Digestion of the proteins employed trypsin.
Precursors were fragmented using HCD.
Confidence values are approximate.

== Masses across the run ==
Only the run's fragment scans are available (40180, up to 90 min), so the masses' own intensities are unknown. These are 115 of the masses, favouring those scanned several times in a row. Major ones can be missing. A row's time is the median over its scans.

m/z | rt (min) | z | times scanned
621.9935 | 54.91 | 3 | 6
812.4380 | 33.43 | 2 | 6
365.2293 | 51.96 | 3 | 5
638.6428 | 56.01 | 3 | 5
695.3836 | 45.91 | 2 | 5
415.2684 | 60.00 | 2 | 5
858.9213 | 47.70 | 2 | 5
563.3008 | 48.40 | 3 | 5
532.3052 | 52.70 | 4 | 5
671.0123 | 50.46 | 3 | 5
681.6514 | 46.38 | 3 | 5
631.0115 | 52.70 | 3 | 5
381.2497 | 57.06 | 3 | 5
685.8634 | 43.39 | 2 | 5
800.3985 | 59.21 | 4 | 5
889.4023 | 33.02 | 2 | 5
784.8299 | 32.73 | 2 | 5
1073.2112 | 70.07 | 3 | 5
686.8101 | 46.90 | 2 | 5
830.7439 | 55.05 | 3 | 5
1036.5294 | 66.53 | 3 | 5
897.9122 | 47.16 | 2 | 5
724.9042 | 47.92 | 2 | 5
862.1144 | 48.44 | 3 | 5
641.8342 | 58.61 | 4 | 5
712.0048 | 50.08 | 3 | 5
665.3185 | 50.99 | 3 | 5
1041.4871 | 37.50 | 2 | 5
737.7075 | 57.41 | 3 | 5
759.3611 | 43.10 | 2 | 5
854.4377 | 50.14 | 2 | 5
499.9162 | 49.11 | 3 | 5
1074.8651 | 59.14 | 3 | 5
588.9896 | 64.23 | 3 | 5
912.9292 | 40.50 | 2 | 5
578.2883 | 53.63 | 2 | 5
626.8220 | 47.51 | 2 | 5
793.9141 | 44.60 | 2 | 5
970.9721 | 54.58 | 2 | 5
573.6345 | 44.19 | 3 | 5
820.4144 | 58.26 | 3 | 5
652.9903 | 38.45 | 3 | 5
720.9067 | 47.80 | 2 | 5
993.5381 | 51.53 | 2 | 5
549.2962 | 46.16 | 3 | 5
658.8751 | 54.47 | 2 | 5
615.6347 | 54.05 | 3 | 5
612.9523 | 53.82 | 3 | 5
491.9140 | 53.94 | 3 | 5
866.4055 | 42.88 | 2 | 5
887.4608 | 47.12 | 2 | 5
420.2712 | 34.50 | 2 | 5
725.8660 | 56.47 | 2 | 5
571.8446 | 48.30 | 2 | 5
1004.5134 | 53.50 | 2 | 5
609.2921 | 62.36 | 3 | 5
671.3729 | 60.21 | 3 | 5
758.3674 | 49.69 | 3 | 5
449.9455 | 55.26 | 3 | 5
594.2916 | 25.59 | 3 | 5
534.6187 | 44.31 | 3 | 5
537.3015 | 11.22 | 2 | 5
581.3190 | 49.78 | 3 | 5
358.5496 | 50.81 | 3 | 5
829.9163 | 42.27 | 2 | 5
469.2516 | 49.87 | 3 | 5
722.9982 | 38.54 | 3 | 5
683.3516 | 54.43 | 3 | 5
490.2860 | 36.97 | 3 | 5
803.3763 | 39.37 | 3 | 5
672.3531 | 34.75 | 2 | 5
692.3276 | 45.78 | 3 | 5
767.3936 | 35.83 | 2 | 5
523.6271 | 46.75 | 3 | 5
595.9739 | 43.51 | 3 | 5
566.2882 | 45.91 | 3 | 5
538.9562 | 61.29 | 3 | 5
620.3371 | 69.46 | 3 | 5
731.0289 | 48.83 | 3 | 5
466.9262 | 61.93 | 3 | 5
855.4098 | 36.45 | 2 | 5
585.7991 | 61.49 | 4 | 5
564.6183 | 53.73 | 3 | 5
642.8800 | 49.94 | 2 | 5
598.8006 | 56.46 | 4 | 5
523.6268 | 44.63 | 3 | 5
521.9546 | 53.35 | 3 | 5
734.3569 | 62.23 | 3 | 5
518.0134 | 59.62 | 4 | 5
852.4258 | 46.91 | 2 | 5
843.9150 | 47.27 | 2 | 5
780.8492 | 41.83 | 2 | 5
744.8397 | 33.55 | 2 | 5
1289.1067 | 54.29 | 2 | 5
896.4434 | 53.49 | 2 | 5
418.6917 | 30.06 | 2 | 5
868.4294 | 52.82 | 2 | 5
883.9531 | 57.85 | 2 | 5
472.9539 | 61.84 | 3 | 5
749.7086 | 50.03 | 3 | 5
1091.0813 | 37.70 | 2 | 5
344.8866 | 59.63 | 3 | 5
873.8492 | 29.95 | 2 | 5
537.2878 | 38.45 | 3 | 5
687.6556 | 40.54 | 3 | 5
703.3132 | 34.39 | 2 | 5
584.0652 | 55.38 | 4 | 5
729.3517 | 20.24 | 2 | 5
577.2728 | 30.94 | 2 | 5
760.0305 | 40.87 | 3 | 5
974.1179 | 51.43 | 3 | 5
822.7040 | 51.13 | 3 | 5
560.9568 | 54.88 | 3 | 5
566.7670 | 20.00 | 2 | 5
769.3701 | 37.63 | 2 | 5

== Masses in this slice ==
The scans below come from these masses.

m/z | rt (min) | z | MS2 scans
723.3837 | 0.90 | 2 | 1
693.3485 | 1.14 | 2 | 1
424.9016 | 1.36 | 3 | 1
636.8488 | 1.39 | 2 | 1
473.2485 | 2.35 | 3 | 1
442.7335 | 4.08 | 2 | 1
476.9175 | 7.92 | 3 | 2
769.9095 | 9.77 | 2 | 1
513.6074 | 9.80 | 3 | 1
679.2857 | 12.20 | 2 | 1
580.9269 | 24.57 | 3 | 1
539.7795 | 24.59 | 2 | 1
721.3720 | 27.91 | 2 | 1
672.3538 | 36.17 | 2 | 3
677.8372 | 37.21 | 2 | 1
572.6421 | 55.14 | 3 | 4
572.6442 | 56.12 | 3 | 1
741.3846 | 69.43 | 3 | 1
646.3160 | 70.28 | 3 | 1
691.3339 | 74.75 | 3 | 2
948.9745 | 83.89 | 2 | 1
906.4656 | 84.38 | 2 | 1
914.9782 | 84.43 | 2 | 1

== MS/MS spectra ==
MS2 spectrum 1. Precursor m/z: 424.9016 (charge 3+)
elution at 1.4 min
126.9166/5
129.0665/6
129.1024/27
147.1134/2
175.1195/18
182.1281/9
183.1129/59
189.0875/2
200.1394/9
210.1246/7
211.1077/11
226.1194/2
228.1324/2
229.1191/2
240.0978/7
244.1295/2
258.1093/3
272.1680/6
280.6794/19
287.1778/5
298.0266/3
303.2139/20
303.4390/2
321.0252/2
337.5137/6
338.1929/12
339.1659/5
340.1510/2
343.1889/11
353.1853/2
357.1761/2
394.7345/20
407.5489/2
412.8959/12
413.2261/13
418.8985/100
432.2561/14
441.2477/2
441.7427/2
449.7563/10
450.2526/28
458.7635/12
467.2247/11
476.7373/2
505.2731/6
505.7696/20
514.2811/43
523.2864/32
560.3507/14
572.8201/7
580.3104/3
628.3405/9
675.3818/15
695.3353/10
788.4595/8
First choice: QVEQLDKEKR
Match confidence: very high
Peak annotations: 418.8985 -> precursor-H2O+++; 514.2811 -> y8-H2O++; 523.2864 -> y8++; 450.2526 -> y7-NH3++; 394.7345 -> y6++; 303.2139 -> y2+; 280.6794 -> y4++; 175.1195 -> y1+; 675.3818 -> y5+; 560.3507 -> y4+; 432.2561 -> y3+; 338.1929 -> y5++; 458.7635 -> y7++; 211.1077 -> b2-NH3+; 467.2247 -> b4-H2O+; 449.7563 -> y7-H2O++; 695.3353 -> b6-H2O+; 200.1394 -> a2+; 788.4595 -> y6+; 240.0978 -> int(EQ-H2O); 572.8201 -> y9++; 210.1246 -> b2-H2O+; 272.1680 -> y4-NH3++; 339.1659 -> b3-H2O+; 580.3104 -> b5-H2O+; 258.1093 -> int(EQ); 357.1761 -> b3+; 229.1191 -> int(VE); 340.1510 -> b3-NH3+; 228.1324 -> b2+; 476.7373 -> b8-H2O++; 244.1295 -> int(DK)

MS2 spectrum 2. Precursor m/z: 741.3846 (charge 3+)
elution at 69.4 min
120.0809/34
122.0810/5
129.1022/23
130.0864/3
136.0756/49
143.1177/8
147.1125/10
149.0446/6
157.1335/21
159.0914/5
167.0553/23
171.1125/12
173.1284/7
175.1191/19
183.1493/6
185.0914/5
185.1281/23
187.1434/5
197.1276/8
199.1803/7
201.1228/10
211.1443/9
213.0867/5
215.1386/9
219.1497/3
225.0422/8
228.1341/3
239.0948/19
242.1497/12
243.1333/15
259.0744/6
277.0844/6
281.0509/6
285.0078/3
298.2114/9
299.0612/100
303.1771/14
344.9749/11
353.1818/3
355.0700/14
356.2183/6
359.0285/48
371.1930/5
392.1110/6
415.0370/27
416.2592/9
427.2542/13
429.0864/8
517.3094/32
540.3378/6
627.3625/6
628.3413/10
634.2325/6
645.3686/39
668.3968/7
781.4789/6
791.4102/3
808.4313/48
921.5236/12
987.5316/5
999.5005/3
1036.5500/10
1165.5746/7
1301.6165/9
First choice: ALLELQLEM(+15.99)EDLYQTLQR
Match confidence: very high
Peak annotations: 136.0756 -> Y immonium; 808.4313 -> y6+; 645.3686 -> y5+; 517.3094 -> y4+; 185.1281 -> b2+; 157.1335 -> a2+; 175.1191 -> y1+; 243.1333 -> int(LE); 303.1771 -> y2+; 427.2542 -> b4+; 921.5236 -> y7+; 242.1497 -> int(LQ); 1036.5500 -> y8+; 628.3413 -> y5-NH3+; 1301.6165 -> b11+; 298.2114 -> b3+; 215.1386 -> int(TL); 416.2592 -> y3+; 197.1276 -> int(TL-H2O); 668.3968 -> b6+; 1165.5746 -> y9+; 540.3378 -> b5+; 277.0844 -> int(EM(+15.99)); 627.3625 -> y5-H2O+; 259.0744 -> int(EM(+15.99)-H2O); 781.4789 -> b7+; 392.1110 -> int(M(+15.99)ED); 356.2183 -> int(LLE); 187.1434 -> int(TL-CO); 371.1930 -> int(ELQ); 353.1818 -> int(ELQ-H2O); 791.4102 -> y6-NH3+

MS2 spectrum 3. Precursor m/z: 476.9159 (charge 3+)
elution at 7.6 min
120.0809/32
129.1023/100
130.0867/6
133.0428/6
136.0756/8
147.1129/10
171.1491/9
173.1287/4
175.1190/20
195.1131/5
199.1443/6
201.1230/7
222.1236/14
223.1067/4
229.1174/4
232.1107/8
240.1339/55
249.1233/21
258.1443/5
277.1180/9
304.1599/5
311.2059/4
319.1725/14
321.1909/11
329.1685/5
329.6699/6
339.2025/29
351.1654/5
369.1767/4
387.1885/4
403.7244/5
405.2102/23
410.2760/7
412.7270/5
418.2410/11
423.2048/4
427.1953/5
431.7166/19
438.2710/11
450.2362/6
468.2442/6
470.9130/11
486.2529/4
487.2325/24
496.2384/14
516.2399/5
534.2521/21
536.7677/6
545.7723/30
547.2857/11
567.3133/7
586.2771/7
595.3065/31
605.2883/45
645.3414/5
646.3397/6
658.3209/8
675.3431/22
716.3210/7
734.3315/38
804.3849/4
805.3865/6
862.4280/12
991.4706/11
First choice: (-17.03)-QKVVEKEAETER
Match confidence: very high
Peak annotations: 240.1339 -> b2+; 605.2883 -> y5+; 734.3315 -> y6+; 595.3065 -> y10++; 545.7723 -> y9++; 339.2025 -> b3+; 487.2325 -> y8-H2O++; 405.2102 -> y3+; 534.2521 -> y4+; 175.1190 -> y1+; 431.7166 -> y7++; 222.1236 -> b2-H2O+; 496.2384 -> y8++; 862.4280 -> y7+; 991.4706 -> y8+; 321.1909 -> b3-H2O+; 438.2710 -> b4+; 470.9130 -> precursor-H2O+++; 171.1491 -> int(VV-CO); 567.3133 -> b5+; 410.2760 -> a4+; 716.3210 -> y6-H2O+; 201.1230 -> int(VE-CO); 199.1443 -> int(VV); 536.7677 -> y9-H2O++; 304.1599 -> y2+; 403.7244 -> b7-H2O++; 516.2399 -> y4-H2O+; 258.1443 -> int(EK); 412.7270 -> b7++; 311.2059 -> a3+; 486.2529 -> int(VEKE); 423.2048 -> y7-NH3++; 229.1174 -> int(VE); 369.1767 -> int(EKE-H2O); 223.1067 -> b2-NH3+; 387.1885 -> int(EKE)

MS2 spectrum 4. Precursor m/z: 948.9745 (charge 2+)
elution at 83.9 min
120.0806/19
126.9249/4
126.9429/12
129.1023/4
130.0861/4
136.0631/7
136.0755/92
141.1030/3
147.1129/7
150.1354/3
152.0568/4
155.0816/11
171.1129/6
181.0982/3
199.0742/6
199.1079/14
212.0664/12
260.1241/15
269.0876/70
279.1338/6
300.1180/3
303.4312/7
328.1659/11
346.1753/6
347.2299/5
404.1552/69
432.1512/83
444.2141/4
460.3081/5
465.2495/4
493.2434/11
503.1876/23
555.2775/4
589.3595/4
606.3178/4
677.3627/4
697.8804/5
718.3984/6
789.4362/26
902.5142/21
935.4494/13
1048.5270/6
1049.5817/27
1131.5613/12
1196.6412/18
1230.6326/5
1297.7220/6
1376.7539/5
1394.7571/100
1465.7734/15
First choice: N(-17.03)NGYAPTFFLAEELTVK
Match confidence: very low
Other candidates: NN(-17.03)GYAPTFFLAEELTVK (very low)
Too few site-determining ions to place the modification firmly.
Peak annotations for the first candidate: 1394.7571 -> y12+; 136.0755 -> Y immonium; 432.1512 -> b4+; 269.0876 -> b3+; 404.1552 -> a4+; 1049.5817 -> y9+; 789.4362 -> y7+; 503.1876 -> b5+; 902.5142 -> y8+; 120.0806 -> F immonium; 1196.6412 -> y10+; 1465.7734 -> y13+; 199.1079 -> int(PT); 212.0664 -> b2+; 328.1659 -> int(PTF-H2O); 493.2434 -> int(PTFF); 147.1129 -> y1+; 718.3984 -> y6+; 346.1753 -> int(PTF); 171.1129 -> int(PT-CO); 347.2299 -> y3+; 1376.7539 -> y12-H2O+; 697.8804 -> y12++; 460.3081 -> y4+; 589.3595 -> y5+; 130.0861 -> y1-NH3+; 129.1023 -> y1-H2O+; 677.3627 -> int(PTFFLA); 181.0982 -> int(PT-H2O)

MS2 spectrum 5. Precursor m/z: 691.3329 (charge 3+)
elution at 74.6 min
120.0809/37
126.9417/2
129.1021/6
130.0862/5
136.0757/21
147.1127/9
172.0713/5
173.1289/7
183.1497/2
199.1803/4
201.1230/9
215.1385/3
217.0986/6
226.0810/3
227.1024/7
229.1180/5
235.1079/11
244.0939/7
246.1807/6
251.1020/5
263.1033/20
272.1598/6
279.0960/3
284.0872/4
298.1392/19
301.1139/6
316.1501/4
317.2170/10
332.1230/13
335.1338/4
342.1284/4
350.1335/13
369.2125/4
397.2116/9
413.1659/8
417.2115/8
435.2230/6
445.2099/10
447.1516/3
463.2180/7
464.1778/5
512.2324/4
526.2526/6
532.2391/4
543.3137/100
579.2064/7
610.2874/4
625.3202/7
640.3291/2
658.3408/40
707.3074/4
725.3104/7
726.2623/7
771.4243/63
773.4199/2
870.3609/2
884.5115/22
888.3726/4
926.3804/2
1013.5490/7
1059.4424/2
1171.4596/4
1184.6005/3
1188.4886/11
First choice: FDSLFDYGNELLDPEAVK
Match confidence: very high
Peak annotations: 543.3137 -> y5+; 771.4243 -> y7+; 658.3408 -> y6+; 120.0809 -> F immonium; 884.5115 -> y8+; 136.0757 -> Y immonium; 263.1033 -> b2+; 298.1392 -> int(PEA); 350.1335 -> b3+; 332.1230 -> b3-H2O+; 1188.4886 -> b10+; 235.1079 -> a2+; 445.2099 -> b4-H2O+; 317.2170 -> y3+; 147.1127 -> y1+; 201.1230 -> int(SL); 413.1659 -> int(DPEA); 173.1289 -> int(SL-CO); 725.3104 -> b6+; 463.2180 -> b4+; 1013.5490 -> y9+; 244.0939 -> int(NE); 227.1024 -> int(PE); 129.1021 -> y1-H2O+; 301.1139 -> int(GNE); 272.1598 -> y5++; 435.2230 -> a4+; 246.1807 -> y2+; 229.1180 -> int(LD); 130.0862 -> y1-NH3+; 172.0713 -> int(GN); 251.1020 -> int(DY-CO); 464.1778 -> int(YGNE); 610.2874 -> b5+; 335.1338 -> int(YGN); 1171.4596 -> b10-NH3+; 707.3074 -> b6-H2O+; 888.3726 -> b7+; 342.1284 -> int(DPE); 316.1501 -> int(DSL); 1184.6005 -> y11+; 226.0810 -> int(NE-H2O); 279.0960 -> int(DY); 640.3291 -> y6-H2O+; 1059.4424 -> b9+; 870.3609 -> b7-H2O+

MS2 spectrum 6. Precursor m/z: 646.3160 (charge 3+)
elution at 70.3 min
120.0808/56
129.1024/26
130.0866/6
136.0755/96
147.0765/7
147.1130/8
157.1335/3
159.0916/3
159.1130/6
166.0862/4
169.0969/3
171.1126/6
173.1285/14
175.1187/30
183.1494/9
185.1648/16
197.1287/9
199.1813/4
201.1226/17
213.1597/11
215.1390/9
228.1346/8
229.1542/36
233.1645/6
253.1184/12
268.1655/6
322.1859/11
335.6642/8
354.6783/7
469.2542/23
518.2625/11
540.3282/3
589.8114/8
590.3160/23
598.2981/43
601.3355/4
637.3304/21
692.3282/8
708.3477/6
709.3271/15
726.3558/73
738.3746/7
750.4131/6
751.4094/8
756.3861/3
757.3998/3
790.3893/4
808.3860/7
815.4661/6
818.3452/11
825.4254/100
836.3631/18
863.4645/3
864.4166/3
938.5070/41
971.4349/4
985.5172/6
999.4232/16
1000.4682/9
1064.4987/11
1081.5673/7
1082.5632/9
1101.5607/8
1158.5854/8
First choice: VSM(+15.99)LAC(+57.02)TGYIVQEFFR
Match confidence: very high
Peak annotations: 825.4254 -> y6+; 136.0755 -> Y immonium; 726.3558 -> y5+; 120.0808 -> F immonium; 598.2981 -> y4+; 938.5070 -> y7+; 175.1187 -> y1+; 469.2542 -> y3+; 836.3631 -> b8+; 185.1648 -> int(IV-CO); 999.4232 -> b9+; 709.3271 -> y5-NH3+; 322.1859 -> y2+; 213.1597 -> int(IV); 818.3452 -> b8-H2O+; 518.2625 -> b5+; 228.1346 -> int(VQ); 1158.5854 -> y9+; 1101.5607 -> y8+; 354.6783 -> y5-H2O++; 708.3477 -> y5-H2O+; 159.1130 -> a2+; 971.4349 -> a9+; 169.0969 -> b2-H2O+

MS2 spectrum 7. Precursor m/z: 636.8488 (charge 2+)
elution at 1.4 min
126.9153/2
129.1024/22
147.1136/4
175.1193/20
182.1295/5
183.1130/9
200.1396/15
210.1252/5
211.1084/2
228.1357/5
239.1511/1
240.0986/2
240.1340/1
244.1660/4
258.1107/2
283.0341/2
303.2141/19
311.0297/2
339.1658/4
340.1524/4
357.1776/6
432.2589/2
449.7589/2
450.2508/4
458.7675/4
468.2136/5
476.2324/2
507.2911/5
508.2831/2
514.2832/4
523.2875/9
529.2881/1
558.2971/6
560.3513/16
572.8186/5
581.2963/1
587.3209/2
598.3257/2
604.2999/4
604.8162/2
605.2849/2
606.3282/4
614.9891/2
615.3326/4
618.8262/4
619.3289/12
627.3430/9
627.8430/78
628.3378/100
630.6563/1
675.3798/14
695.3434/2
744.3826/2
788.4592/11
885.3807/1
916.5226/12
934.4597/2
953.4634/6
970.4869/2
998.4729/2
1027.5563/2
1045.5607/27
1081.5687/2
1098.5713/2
The same neutral mass as scan 1, in a different charge state and at about the same time. Shared peaks include scan 1's y2+, y3+, y4+, y5+, y6+, y7++, y8++ and y9++.
First choice: QVEQLDKEKR
Match confidence: very high
Peak annotations: 628.3378 -> precursor-NH3++; 627.8430 -> precursor-H2O++; 1045.5607 -> y8+; 175.1193 -> y1+; 303.2141 -> y2+; 560.3513 -> y4+; 200.1396 -> a2+; 675.3798 -> y5+; 916.5226 -> y7+; 788.4592 -> y6+; 523.2875 -> y8++; 357.1776 -> b3+; 953.4634 -> b8-NH3+; 210.1252 -> b2-H2O+; 572.8186 -> y9++; 468.2136 -> b4-NH3+; 228.1357 -> b2+; 514.2832 -> y8-H2O++; 458.7675 -> y7++; 340.1524 -> b3-NH3+; 450.2508 -> y7-NH3++; 339.1658 -> b3-H2O+; 258.1107 -> int(EQ); 211.1084 -> b2-NH3+; 695.3434 -> b6-H2O+; 449.7589 -> y7-H2O++; 970.4869 -> b8+; 432.2589 -> y3+; 1081.5687 -> b9-NH3+; 1098.5713 -> b9+; 1027.5563 -> y8-H2O+; 240.0986 -> int(EQ-H2O); 598.3257 -> b5+; 581.2963 -> b5-NH3+

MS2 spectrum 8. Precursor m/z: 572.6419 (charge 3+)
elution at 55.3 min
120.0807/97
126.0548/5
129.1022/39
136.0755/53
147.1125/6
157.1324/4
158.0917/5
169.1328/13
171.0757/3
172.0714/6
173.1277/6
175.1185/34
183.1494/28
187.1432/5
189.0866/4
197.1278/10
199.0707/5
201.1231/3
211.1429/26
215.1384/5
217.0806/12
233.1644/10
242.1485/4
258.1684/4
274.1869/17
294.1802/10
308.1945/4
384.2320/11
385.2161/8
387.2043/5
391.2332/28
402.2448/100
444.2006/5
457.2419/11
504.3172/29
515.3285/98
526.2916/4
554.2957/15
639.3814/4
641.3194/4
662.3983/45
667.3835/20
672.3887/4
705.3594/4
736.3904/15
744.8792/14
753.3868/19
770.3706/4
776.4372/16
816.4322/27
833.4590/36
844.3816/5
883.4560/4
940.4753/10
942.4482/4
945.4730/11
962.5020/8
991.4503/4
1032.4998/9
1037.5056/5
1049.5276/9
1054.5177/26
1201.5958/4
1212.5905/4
First choice: LPPPVYSEGNFIQVR
Match confidence: very high
Peak annotations: 402.2448 -> y3+; 515.3285 -> y4+; 120.0807 -> F immonium; 136.0755 -> Y immonium; 662.3983 -> y5+; 833.4590 -> y7+; 175.1185 -> y1+; 504.3172 -> b5+; 391.2332 -> int(PPPV); 183.1494 -> a2+; 816.4322 -> y7-NH3+; 1054.5177 -> b10+; 211.1429 -> b2+; 667.3835 -> b6+; 753.3868 -> y13++; 274.1869 -> y2+; 776.4372 -> y6+; 736.3904 -> b7-H2O+; 554.2957 -> int(PPPVY); 744.8792 -> y13-NH3++; 169.1328 -> int(PV-CO); 217.0806 -> int(SE); 384.2320 -> y3-H2O+; 457.2419 -> int(PPVY); 945.4730 -> y8-NH3+; 940.4753 -> b9+; 294.1802 -> int(PPV); 197.1278 -> int(PV); 1032.4998 -> y9-NH3+; 1049.5276 -> y9+; 962.5020 -> y8+; 385.2161 -> y3-NH3+; 172.0714 -> int(GN); 199.0707 -> int(SE-H2O); 158.0917 -> y1-NH3+; 1037.5056 -> b10-NH3+; 883.4560 -> b8+; 189.0866 -> int(SE-CO); 258.1684 -> y4++; 1212.5905 -> y10+; 1201.5958 -> b11+; 639.3814 -> a6+; 242.1485 -> int(IQ); 308.1945 -> b3+

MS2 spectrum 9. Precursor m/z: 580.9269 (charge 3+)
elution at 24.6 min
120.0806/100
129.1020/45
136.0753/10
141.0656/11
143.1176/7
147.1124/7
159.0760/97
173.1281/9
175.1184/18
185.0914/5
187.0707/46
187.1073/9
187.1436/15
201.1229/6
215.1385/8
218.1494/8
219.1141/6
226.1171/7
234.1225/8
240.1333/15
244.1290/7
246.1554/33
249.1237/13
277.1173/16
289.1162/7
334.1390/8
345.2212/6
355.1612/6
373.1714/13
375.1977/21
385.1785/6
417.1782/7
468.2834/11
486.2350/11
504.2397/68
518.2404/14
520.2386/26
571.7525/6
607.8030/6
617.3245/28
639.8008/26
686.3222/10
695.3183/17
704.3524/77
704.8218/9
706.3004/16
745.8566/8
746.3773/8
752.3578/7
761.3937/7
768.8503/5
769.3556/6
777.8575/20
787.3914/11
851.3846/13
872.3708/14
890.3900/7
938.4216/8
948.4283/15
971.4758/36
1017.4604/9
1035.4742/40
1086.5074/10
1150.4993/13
First choice: DAFEKDPSM(+15.99)SLEEAR
Match confidence: high
Peak annotations: 120.0806 -> F immonium; 159.0760 -> a2+; 704.3524 -> y6+; 504.2397 -> y4+; 187.0707 -> b2+; 1035.4742 -> y9+; 971.4758 -> y9-CH4SO+; 246.1554 -> y2+; 617.3245 -> y5+; 520.2386 -> int(FEKD); 639.8008 -> y11++; 375.1977 -> y3+; 777.8575 -> y13++; 175.1184 -> y1+; 695.3183 -> y12-H2O++; 706.3004 -> b6+; 277.1173 -> int(FE); 872.3708 -> b8-H2O+; 518.2404 -> y9++; 1150.4993 -> y10+; 373.1714 -> int(EKD); 249.1237 -> int(FE-CO); 851.3846 -> y7+; 787.3914 -> y7-CH4SO+; 1086.5074 -> y10-CH4SO+; 173.1281 -> int(SL-CO); 1017.4604 -> y9-H2O+; 745.8566 -> y13-CH4SO++; 334.1390 -> b3+; 938.4216 -> y8+; 890.3900 -> b8+; 244.1290 -> int(KD); 769.3556 -> y13-H2O++ 13C; 355.1612 -> int(EKD-H2O); 219.1141 -> int(AF); 201.1229 -> int(SL); 607.8030 -> y11-CH4SO++; 185.0914 -> int(PS); 768.8503 -> y13-H2O++

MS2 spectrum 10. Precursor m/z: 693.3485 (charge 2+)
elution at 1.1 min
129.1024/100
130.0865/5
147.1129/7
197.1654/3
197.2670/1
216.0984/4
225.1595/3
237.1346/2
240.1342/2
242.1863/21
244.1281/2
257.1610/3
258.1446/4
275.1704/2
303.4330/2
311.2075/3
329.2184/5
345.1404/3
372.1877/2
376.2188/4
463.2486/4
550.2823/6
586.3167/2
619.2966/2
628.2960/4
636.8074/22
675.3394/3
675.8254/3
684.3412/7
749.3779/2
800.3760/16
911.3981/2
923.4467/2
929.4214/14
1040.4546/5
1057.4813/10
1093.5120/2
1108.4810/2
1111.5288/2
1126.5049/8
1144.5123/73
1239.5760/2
First choice: LKSQEYSSSTQK
Match confidence: very high
Peak annotations: 129.1024 -> y1-H2O+; 1144.5123 -> y10+; 636.8074 -> y11++; 242.1863 -> b2+; 800.3760 -> y7+; 929.4214 -> y8+; 1057.4813 -> y9+; 1126.5049 -> y10-H2O+; 684.3412 -> precursor-H2O++; 147.1129 -> y1+; 550.2823 -> y5+; 329.2184 -> b3+; 1040.4546 -> y9-NH3+; 130.0865 -> y1-NH3+; 258.1446 -> y2-NH3+; 463.2486 -> y4+; 628.2960 -> y11-NH3++; 376.2188 -> y3+; 216.0984 -> int(SQ); 345.1404 -> int(SQE); 225.1595 -> b2-NH3+; 257.1610 -> y2-H2O+; 311.2075 -> b3-H2O+; 1239.5760 -> b11+; 586.3167 -> b5+; 275.1704 -> y2+; 1111.5288 -> b10+; 749.3779 -> b6+; 1093.5120 -> b10-H2O+; 923.4467 -> b8+

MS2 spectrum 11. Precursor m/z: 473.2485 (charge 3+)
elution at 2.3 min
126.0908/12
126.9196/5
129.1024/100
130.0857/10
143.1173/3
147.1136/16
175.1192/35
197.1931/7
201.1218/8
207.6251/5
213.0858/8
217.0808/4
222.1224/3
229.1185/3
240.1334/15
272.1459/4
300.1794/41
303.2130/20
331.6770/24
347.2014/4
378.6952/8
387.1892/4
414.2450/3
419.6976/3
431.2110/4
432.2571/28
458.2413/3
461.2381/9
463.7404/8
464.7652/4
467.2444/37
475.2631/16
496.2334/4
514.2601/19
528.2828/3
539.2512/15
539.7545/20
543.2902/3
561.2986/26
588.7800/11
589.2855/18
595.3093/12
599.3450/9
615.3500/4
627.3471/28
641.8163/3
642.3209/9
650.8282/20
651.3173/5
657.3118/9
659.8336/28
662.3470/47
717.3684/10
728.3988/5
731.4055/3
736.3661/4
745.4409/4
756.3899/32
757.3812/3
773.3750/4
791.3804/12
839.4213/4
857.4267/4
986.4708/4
First choice: VEREIETEEKR
Match confidence: very high
Peak annotations: 662.3470 -> y5+; 467.2444 -> precursor-H2O+++; 175.1192 -> y1+; 756.3899 -> b6+; 432.2571 -> y3+; 627.3471 -> b5+; 659.8336 -> y10++; 561.2986 -> y4+; 331.6770 -> y5++; 303.2130 -> y2+; 650.8282 -> y10-H2O++; 514.2601 -> b4+; 595.3093 -> y9++; 791.3804 -> y6+; 378.6952 -> b6++; 201.1218 -> a2+; 207.6251 -> y3-H2O++; 651.3173 -> y10-NH3++; 986.4708 -> b8+; 272.1459 -> y4-H2O++; 857.4267 -> b7+; 839.4213 -> b7-H2O+; 773.3750 -> y6-H2O+; 387.1892 -> y6-H2O++; 229.1185 -> b2+; 543.2902 -> y4-H2O+; 414.2450 -> y3-H2O+

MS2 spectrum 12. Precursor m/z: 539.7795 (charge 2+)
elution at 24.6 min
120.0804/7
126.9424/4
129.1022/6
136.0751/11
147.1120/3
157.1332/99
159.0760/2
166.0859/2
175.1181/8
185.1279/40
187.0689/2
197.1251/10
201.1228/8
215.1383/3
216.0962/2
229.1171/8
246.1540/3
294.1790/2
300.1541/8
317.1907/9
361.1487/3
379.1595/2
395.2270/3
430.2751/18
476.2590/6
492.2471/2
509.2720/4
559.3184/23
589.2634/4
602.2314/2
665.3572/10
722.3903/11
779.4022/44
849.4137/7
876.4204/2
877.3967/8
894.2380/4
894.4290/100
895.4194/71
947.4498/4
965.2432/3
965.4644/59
First choice: IADGYELAAR
Match confidence: very high
Peak annotations: 894.4290 -> y8+; 157.1332 -> a2+; 965.4644 -> y9+; 779.4022 -> y7+; 185.1279 -> b2+; 559.3184 -> y5+; 430.2751 -> y4+; 136.0751 -> Y immonium; 317.1907 -> y3+; 877.3967 -> y8-NH3+; 175.1181 -> y1+; 300.1541 -> b3+; 947.4498 -> y9-H2O+; 246.1540 -> y2+; 876.4204 -> y8-H2O+; 159.0760 -> int(AD-CO); 187.0689 -> int(AD)

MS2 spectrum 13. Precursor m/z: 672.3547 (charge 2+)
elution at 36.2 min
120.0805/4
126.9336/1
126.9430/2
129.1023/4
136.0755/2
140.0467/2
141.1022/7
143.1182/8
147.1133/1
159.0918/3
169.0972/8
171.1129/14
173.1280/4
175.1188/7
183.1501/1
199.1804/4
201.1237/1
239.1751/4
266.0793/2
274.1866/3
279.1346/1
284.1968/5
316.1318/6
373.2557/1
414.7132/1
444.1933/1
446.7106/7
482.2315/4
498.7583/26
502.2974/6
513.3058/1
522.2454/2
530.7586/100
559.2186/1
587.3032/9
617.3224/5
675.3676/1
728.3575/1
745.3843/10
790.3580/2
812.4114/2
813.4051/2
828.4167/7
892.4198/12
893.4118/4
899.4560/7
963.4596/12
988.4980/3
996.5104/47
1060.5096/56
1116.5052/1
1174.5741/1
First choice: no confident match

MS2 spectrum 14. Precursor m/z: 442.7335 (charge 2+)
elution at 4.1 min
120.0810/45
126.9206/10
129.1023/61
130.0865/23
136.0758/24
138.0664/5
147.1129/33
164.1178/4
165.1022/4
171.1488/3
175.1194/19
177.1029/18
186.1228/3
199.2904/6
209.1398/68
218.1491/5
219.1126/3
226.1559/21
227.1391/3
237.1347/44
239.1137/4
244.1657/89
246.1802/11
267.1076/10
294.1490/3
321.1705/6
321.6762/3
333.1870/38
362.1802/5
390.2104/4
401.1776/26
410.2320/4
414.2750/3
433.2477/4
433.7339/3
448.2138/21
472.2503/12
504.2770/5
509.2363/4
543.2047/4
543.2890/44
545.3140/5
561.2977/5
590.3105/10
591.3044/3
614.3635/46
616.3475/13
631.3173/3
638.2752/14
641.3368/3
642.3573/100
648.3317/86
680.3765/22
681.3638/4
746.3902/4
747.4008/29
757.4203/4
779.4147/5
First choice: HVSIN(+0.98)GTR
Match confidence: very high
Peak annotations: 648.3317 -> y6+; 209.1398 -> a2+; 543.2890 -> y5-H2O+; 237.1347 -> b2+; 333.1870 -> y3+; 747.4008 -> y7+; 448.2138 -> y4+; 175.1194 -> y1+; 561.2977 -> y5+; 433.7339 -> precursor-H2O++

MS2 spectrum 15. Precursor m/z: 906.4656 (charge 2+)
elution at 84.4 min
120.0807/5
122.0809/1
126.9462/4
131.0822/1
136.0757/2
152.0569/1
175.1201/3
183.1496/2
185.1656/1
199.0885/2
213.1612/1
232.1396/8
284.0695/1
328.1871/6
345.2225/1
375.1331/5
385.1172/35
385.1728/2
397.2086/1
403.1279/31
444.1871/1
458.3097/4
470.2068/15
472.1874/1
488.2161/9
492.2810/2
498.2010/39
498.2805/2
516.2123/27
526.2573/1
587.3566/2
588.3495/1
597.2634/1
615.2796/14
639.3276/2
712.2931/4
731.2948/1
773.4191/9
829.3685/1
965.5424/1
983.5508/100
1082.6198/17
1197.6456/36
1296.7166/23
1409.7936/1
First choice: C(+39.99)TGTIVDVPIGEELLGR
Match confidence: moderate
Peak annotations: 983.5508 -> y9+; 498.2010 -> b5-H2O+; 1197.6456 -> y11+; 385.1172 -> b4-H2O+; 403.1279 -> b4+; 516.2123 -> b5+; 1296.7166 -> y12+; 1082.6198 -> y10+; 615.2796 -> b6+; 773.4191 -> y7+; 488.2161 -> a5+; 232.1396 -> y2+; 328.1871 -> int(IVD); 375.1331 -> a4+; 458.3097 -> y4+; 712.2931 -> b7-H2O+; 175.1201 -> y1+; 587.3566 -> y5+; 492.2810 -> y9++; 213.1612 -> int(IV); 965.5424 -> y9-H2O+; 397.2086 -> int(PIGE); 829.3685 -> b8+; 185.1656 -> int(IV-CO); 597.2634 -> b6-H2O+; 1409.7936 -> y13+; 345.2225 -> y3+; 284.0695 -> b3-H2O+

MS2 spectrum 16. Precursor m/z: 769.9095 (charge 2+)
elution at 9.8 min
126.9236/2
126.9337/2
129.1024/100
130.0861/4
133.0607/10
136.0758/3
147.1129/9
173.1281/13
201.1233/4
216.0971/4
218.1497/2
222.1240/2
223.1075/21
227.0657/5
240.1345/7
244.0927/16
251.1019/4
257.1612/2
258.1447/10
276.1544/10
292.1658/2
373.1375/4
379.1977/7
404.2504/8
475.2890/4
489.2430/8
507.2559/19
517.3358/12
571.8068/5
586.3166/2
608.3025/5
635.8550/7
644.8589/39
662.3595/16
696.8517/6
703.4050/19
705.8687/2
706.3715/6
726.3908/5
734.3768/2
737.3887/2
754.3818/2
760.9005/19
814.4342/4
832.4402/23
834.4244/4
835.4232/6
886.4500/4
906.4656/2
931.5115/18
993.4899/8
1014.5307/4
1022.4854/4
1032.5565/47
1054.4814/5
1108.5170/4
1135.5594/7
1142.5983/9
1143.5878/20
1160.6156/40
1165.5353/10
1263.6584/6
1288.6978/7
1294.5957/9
First choice: SYKQTVEGELKEK
Match confidence: very high
Peak annotations: 129.1024 -> y1-H2O+; 1032.5565 -> y9+; 1160.6156 -> y10+; 644.8589 -> y11++; 832.4402 -> y7+; 223.1075 -> a2+; 1143.5878 -> y10-NH3+; 507.2559 -> b4+; 703.4050 -> y6+; 760.9005 -> precursor-H2O++; 931.5115 -> y8+; 173.1281 -> int(TV-CO); 517.3358 -> y4+; 258.1447 -> y2-H2O+; 276.1544 -> y2+; 1142.5983 -> y10-H2O+; 147.1129 -> y1+; 489.2430 -> b4-H2O+; 404.2504 -> y3+; 635.8550 -> y11-H2O++; 1288.6978 -> y11+; 379.1977 -> b3+; 1135.5594 -> b10+; 1263.6584 -> b11+; 696.8517 -> b12++; 726.3908 -> y12++; 608.3025 -> b5+; 571.8068 -> y10-H2O++; 201.1233 -> int(TV); 1022.4854 -> b9+; 130.0861 -> y1-NH3+; 814.4342 -> y7-H2O+; 251.1019 -> b2+; 136.0758 -> Y immonium; 292.1658 -> int(YK); 257.1612 -> int(KQ)

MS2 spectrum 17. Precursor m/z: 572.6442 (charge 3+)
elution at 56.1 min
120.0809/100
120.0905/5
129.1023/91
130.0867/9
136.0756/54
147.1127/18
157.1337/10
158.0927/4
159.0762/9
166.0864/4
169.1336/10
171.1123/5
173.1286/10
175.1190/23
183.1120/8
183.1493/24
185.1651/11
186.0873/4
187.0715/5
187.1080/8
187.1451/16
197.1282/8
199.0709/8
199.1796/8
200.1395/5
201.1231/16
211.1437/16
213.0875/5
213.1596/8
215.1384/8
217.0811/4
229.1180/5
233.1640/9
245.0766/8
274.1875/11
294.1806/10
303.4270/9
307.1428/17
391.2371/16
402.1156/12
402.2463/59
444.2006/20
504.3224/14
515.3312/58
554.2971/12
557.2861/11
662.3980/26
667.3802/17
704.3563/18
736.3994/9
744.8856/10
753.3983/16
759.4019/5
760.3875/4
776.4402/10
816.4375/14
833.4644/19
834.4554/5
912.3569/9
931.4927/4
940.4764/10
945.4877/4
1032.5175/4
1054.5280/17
The same precursor as scan 8. The peaks in common include that scan's y1+, y2+, y3+, y4+, y5+, y6+, y7+ and y13++.
First choice: LPPPVYSEGNFIQVR
Match confidence: very high
Peak annotations: 120.0809 -> F immonium; 402.2463 -> y3+; 515.3312 -> y4+; 136.0756 -> Y immonium; 662.3980 -> y5+; 183.1493 -> a2+; 175.1190 -> y1+; 833.4644 -> y7+; 667.3802 -> b6+; 1054.5280 -> b10+; 391.2371 -> int(PPPV); 211.1437 -> b2+; 753.3983 -> y13++; 816.4375 -> y7-NH3+; 504.3224 -> b5+; 554.2971 -> int(PPPVY); 274.1875 -> y2+; 169.1336 -> int(PV-CO); 744.8856 -> y13-NH3++; 776.4402 -> y6+; 294.1806 -> int(PPV); 940.4764 -> b9+; 736.3994 -> b7-H2O+; 159.0762 -> int(EG-CO); 197.1282 -> int(PV); 199.0709 -> int(SE-H2O); 187.0715 -> int(EG); 1032.5175 -> y9-NH3+; 945.4877 -> y8-NH3+; 158.0927 -> y1-NH3+; 217.0811 -> int(SE)

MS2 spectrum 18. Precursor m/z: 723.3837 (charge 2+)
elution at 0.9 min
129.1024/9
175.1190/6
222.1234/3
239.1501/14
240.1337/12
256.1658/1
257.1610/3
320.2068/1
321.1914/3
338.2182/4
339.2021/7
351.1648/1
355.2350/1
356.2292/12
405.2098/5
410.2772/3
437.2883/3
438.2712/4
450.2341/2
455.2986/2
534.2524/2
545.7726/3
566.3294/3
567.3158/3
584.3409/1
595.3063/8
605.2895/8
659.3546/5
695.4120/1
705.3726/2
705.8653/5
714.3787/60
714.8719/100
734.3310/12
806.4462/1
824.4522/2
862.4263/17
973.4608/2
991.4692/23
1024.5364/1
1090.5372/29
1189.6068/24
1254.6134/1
Compared with scan 3, the neutral mass is about 17.03 Da heavier. The peaks in common include that scan's y3+, y4+, y5+, y6+, y7+, y8+, y9++ and y10++. Moved by the same mass: scan 3's b2+ to 257.1610, b3+ to 356.2292, b4+ to 455.2986, b5+ to 584.3409.
First choice: QKVVEKEAETER
Match confidence: very high
Peak annotations: 714.8719 -> precursor-NH3++; 714.3787 -> precursor-H2O++; 1090.5372 -> y9+; 1189.6068 -> y10+; 991.4692 -> y8+; 862.4263 -> y7+; 239.1501 -> b2-H2O+; 734.3310 -> y6+; 240.1337 -> b2-NH3+; 356.2292 -> b3+; 605.2895 -> y5+; 595.3063 -> y10++; 339.2021 -> b3-NH3+; 175.1190 -> y1+; 659.3546 -> y11++; 405.2098 -> y3+; 438.2712 -> b4-NH3+; 338.2182 -> b3-H2O+; 257.1610 -> b2+; 567.3158 -> b5-NH3+; 566.3294 -> b5-H2O+; 437.2883 -> b4-H2O+; 545.7726 -> y9++; 534.2524 -> y4+; 455.2986 -> b4+; 973.4608 -> y8-H2O+; 824.4522 -> b7-NH3+; 695.4120 -> b6-NH3+; 1024.5364 -> b9-NH3+; 584.3409 -> b5+; 1254.6134 -> b11-NH3+

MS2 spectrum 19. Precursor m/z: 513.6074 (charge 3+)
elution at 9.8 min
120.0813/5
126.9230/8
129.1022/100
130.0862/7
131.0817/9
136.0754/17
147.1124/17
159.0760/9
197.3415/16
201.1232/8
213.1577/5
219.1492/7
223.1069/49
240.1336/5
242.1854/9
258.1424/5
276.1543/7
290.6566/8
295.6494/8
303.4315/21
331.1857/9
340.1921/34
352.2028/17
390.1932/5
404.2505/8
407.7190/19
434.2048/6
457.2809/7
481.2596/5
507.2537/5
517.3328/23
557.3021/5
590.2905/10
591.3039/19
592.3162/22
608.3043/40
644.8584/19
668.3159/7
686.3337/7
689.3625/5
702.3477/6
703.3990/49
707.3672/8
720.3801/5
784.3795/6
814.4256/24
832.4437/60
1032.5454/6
The same neutral mass as scan 16, in a different charge state and at about the same time. The peaks in common include scan 16's y1+, y2+, y3+, y4+, y6+, y7+, y9+ and y11++.
First choice: SYKQTVEGELKEK
Match confidence: very high
Peak annotations: 129.1022 -> y1-H2O+; 832.4437 -> y7+; 703.3990 -> y6+; 223.1069 -> a2+; 608.3043 -> b5+; 814.4256 -> y7-H2O+; 517.3328 -> y4+; 644.8584 -> y11++; 407.7190 -> y7-H2O++; 352.2028 -> y6++; 136.0754 -> Y immonium; 147.1124 -> y1+; 590.2905 -> b5-H2O+; 242.1854 -> int(LK); 404.2505 -> y3+; 707.3672 -> b6+; 201.1232 -> int(TV); 295.6494 -> b5-H2O++; 130.0862 -> y1-NH3+; 276.1543 -> y2+; 1032.5454 -> y9+; 689.3625 -> b6-H2O+; 507.2537 -> b4+; 258.1424 -> y2-H2O+

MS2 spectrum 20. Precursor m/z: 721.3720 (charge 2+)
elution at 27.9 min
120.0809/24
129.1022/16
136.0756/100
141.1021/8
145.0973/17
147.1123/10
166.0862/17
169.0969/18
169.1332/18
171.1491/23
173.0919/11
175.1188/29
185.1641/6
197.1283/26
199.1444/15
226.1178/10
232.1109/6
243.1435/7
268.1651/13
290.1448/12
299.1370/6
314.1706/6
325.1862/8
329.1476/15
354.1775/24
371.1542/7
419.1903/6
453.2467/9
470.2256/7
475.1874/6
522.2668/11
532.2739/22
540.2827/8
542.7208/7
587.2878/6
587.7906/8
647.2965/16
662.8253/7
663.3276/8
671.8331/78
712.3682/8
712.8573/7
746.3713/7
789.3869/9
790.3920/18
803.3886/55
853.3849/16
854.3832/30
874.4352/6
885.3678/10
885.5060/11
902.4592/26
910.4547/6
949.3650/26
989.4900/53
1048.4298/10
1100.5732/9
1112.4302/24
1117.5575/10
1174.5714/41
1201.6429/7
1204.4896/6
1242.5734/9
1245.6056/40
First choice: VPAGQSVGVDIEDR
Match confidence: high
Peak annotations: 671.8331 -> y13++; 803.3886 -> y7+; 989.4900 -> y9+; 1174.5714 -> y11+; 1245.6056 -> y12+; 175.1188 -> y1+; 902.4592 -> y8+; 197.1283 -> b2+; 354.1775 -> int(PAGQ); 532.2739 -> y4+; 169.1332 -> a2+; 169.0969 -> int(PA); 647.2965 -> y5+; 268.1651 -> b3+; 290.1448 -> y2+; 522.2668 -> b6-H2O+; 226.1178 -> int(PAG); 1117.5575 -> y10+; 453.2467 -> b5+; 141.1021 -> int(PA-CO); 587.7906 -> y11++; 540.2827 -> b6+; 325.1862 -> b4+; 663.3276 -> y13-NH3++; 712.3682 -> precursor-H2O++; 662.8253 -> y13-H2O++; 746.3713 -> y6+; 712.8573 -> precursor-NH3++; 419.1903 -> y3+; 910.4547 -> b10+

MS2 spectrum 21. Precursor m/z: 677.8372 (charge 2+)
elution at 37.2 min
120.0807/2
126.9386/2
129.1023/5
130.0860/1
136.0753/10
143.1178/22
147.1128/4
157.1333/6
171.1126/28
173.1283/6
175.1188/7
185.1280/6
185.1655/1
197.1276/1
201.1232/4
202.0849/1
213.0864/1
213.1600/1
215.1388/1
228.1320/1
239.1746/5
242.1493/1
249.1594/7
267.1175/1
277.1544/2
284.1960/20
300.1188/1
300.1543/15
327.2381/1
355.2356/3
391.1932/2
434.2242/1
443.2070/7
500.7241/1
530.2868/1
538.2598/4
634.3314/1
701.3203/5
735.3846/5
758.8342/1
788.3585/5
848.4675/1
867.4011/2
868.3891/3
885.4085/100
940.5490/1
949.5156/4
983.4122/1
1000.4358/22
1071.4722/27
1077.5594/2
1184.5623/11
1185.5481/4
First choice: AVIADPSYFSER
Match confidence: very high
Peak annotations: 885.4085 -> y7+; 171.1126 -> b2+; 1071.4722 -> y9+; 143.1178 -> a2+; 1000.4358 -> y8+; 284.1960 -> b3+; 300.1543 -> int(IAD); 1184.5623 -> y10+; 136.0753 -> Y immonium; 175.1188 -> y1+; 443.2070 -> y7++; 185.1280 -> int(IA); 157.1333 -> int(IA-CO); 788.3585 -> y6+; 701.3203 -> y5+; 538.2598 -> y4+; 868.3891 -> y7-NH3+; 355.2356 -> b4+; 120.0807 -> F immonium; 391.1932 -> y3+; 867.4011 -> y7-H2O+; 300.1188 -> int(DPS); 213.1600 -> int(VI); 983.4122 -> y8-NH3+; 185.1655 -> int(VI-CO); 213.0864 -> int(DP); 500.7241 -> y8++; 327.2381 -> a4+

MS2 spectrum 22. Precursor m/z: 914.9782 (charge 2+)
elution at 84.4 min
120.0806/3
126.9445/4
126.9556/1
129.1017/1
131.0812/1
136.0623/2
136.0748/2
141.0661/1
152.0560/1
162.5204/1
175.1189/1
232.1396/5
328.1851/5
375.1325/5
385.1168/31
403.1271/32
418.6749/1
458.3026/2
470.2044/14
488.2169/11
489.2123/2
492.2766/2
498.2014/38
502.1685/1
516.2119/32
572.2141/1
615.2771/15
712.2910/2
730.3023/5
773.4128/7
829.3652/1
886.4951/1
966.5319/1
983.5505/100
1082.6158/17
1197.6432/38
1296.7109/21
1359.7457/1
First choice: C(+57.02)TGTIVDVPIGEELLGR
Match confidence: very high
Peak annotations: 983.5505 -> y9+; 1197.6432 -> y11+; 1296.7109 -> y12+; 1082.6158 -> y10+; 773.4128 -> y7+; 328.1851 -> int(IVD); 232.1396 -> y2+; 492.2766 -> y9++; 458.3026 -> y4+; 886.4951 -> y8+; 175.1189 -> y1+

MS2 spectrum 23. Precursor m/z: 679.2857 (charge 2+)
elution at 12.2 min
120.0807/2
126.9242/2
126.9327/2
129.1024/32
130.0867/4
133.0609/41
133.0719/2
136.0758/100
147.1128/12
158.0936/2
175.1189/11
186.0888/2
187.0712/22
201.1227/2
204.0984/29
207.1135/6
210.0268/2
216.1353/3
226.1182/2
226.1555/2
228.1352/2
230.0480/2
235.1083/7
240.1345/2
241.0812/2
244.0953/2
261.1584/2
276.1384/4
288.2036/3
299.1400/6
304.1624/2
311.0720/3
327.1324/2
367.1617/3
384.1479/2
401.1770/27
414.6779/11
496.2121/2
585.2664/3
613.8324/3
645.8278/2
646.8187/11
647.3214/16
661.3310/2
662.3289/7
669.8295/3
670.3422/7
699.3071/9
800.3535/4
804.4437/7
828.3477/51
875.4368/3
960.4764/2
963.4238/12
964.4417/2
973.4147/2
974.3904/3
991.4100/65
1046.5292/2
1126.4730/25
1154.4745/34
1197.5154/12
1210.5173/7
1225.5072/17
First choice: REDPSNEYYAN
Match confidence: very high
Peak annotations: 136.0758 -> Y immonium; 991.4100 -> b8+; 828.3477 -> b7+; 133.0609 -> y1+; 1154.4745 -> b9+; 204.0984 -> y2+; 401.1770 -> b3+; 1126.4730 -> a9+; 187.0712 -> y2-NH3+; 1225.5072 -> b10+; 1197.5154 -> a10+; 963.4238 -> a8+; 414.6779 -> b7++; 699.3071 -> b6+; 235.1083 -> int(YA); 207.1135 -> int(YA-CO); 299.1400 -> int(YY-CO); 800.3535 -> a7+; 974.3904 -> b8-NH3+; 585.2664 -> b5+; 367.1617 -> y3+; 327.1324 -> int(YY); 496.2121 -> b8++; 244.0953 -> int(NE); 384.1479 -> b3-NH3+; 186.0888 -> y2-H2O+

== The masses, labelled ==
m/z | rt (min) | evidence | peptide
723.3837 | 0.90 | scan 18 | QKVVEKEAETER
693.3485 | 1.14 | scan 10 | LKSQEYSSSTQK
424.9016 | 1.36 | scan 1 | QVEQLDKEKR
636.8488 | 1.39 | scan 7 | QVEQLDKEKR
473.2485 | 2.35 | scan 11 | VEREIETEEKR
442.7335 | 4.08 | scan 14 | HVSIN(+0.98)GTR
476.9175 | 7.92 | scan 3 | (-17.03)-QKVVEKEAETER
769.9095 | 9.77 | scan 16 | SYKQTVEGELKEK
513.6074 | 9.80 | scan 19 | SYKQTVEGELKEK
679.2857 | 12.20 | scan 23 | REDPSNEYYAN
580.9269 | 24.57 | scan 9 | DAFEKDPSM(+15.99)SLEEAR
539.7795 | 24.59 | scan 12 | IADGYELAAR
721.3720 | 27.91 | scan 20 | VPAGQSVGVDIEDR
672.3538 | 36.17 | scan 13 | unknown
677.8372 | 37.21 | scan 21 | AVIADPSYFSER
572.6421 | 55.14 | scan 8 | LPPPVYSEGNFIQVR
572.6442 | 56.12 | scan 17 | LPPPVYSEGNFIQVR
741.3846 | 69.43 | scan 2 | ALLELQLEM(+15.99)EDLYQTLQR
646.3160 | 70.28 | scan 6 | VSM(+15.99)LAC(+57.02)TGYIVQEFFR
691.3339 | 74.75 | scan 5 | FDSLFDYGNELLDPEAVK
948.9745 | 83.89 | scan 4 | N(-17.03)NGYAPTFFLAEELTVK (only a guess)
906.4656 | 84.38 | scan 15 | C(+39.99)TGTIVDVPIGEELLGR (uncertain)
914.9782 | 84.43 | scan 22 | C(+57.02)TGTIVDVPIGEELLGR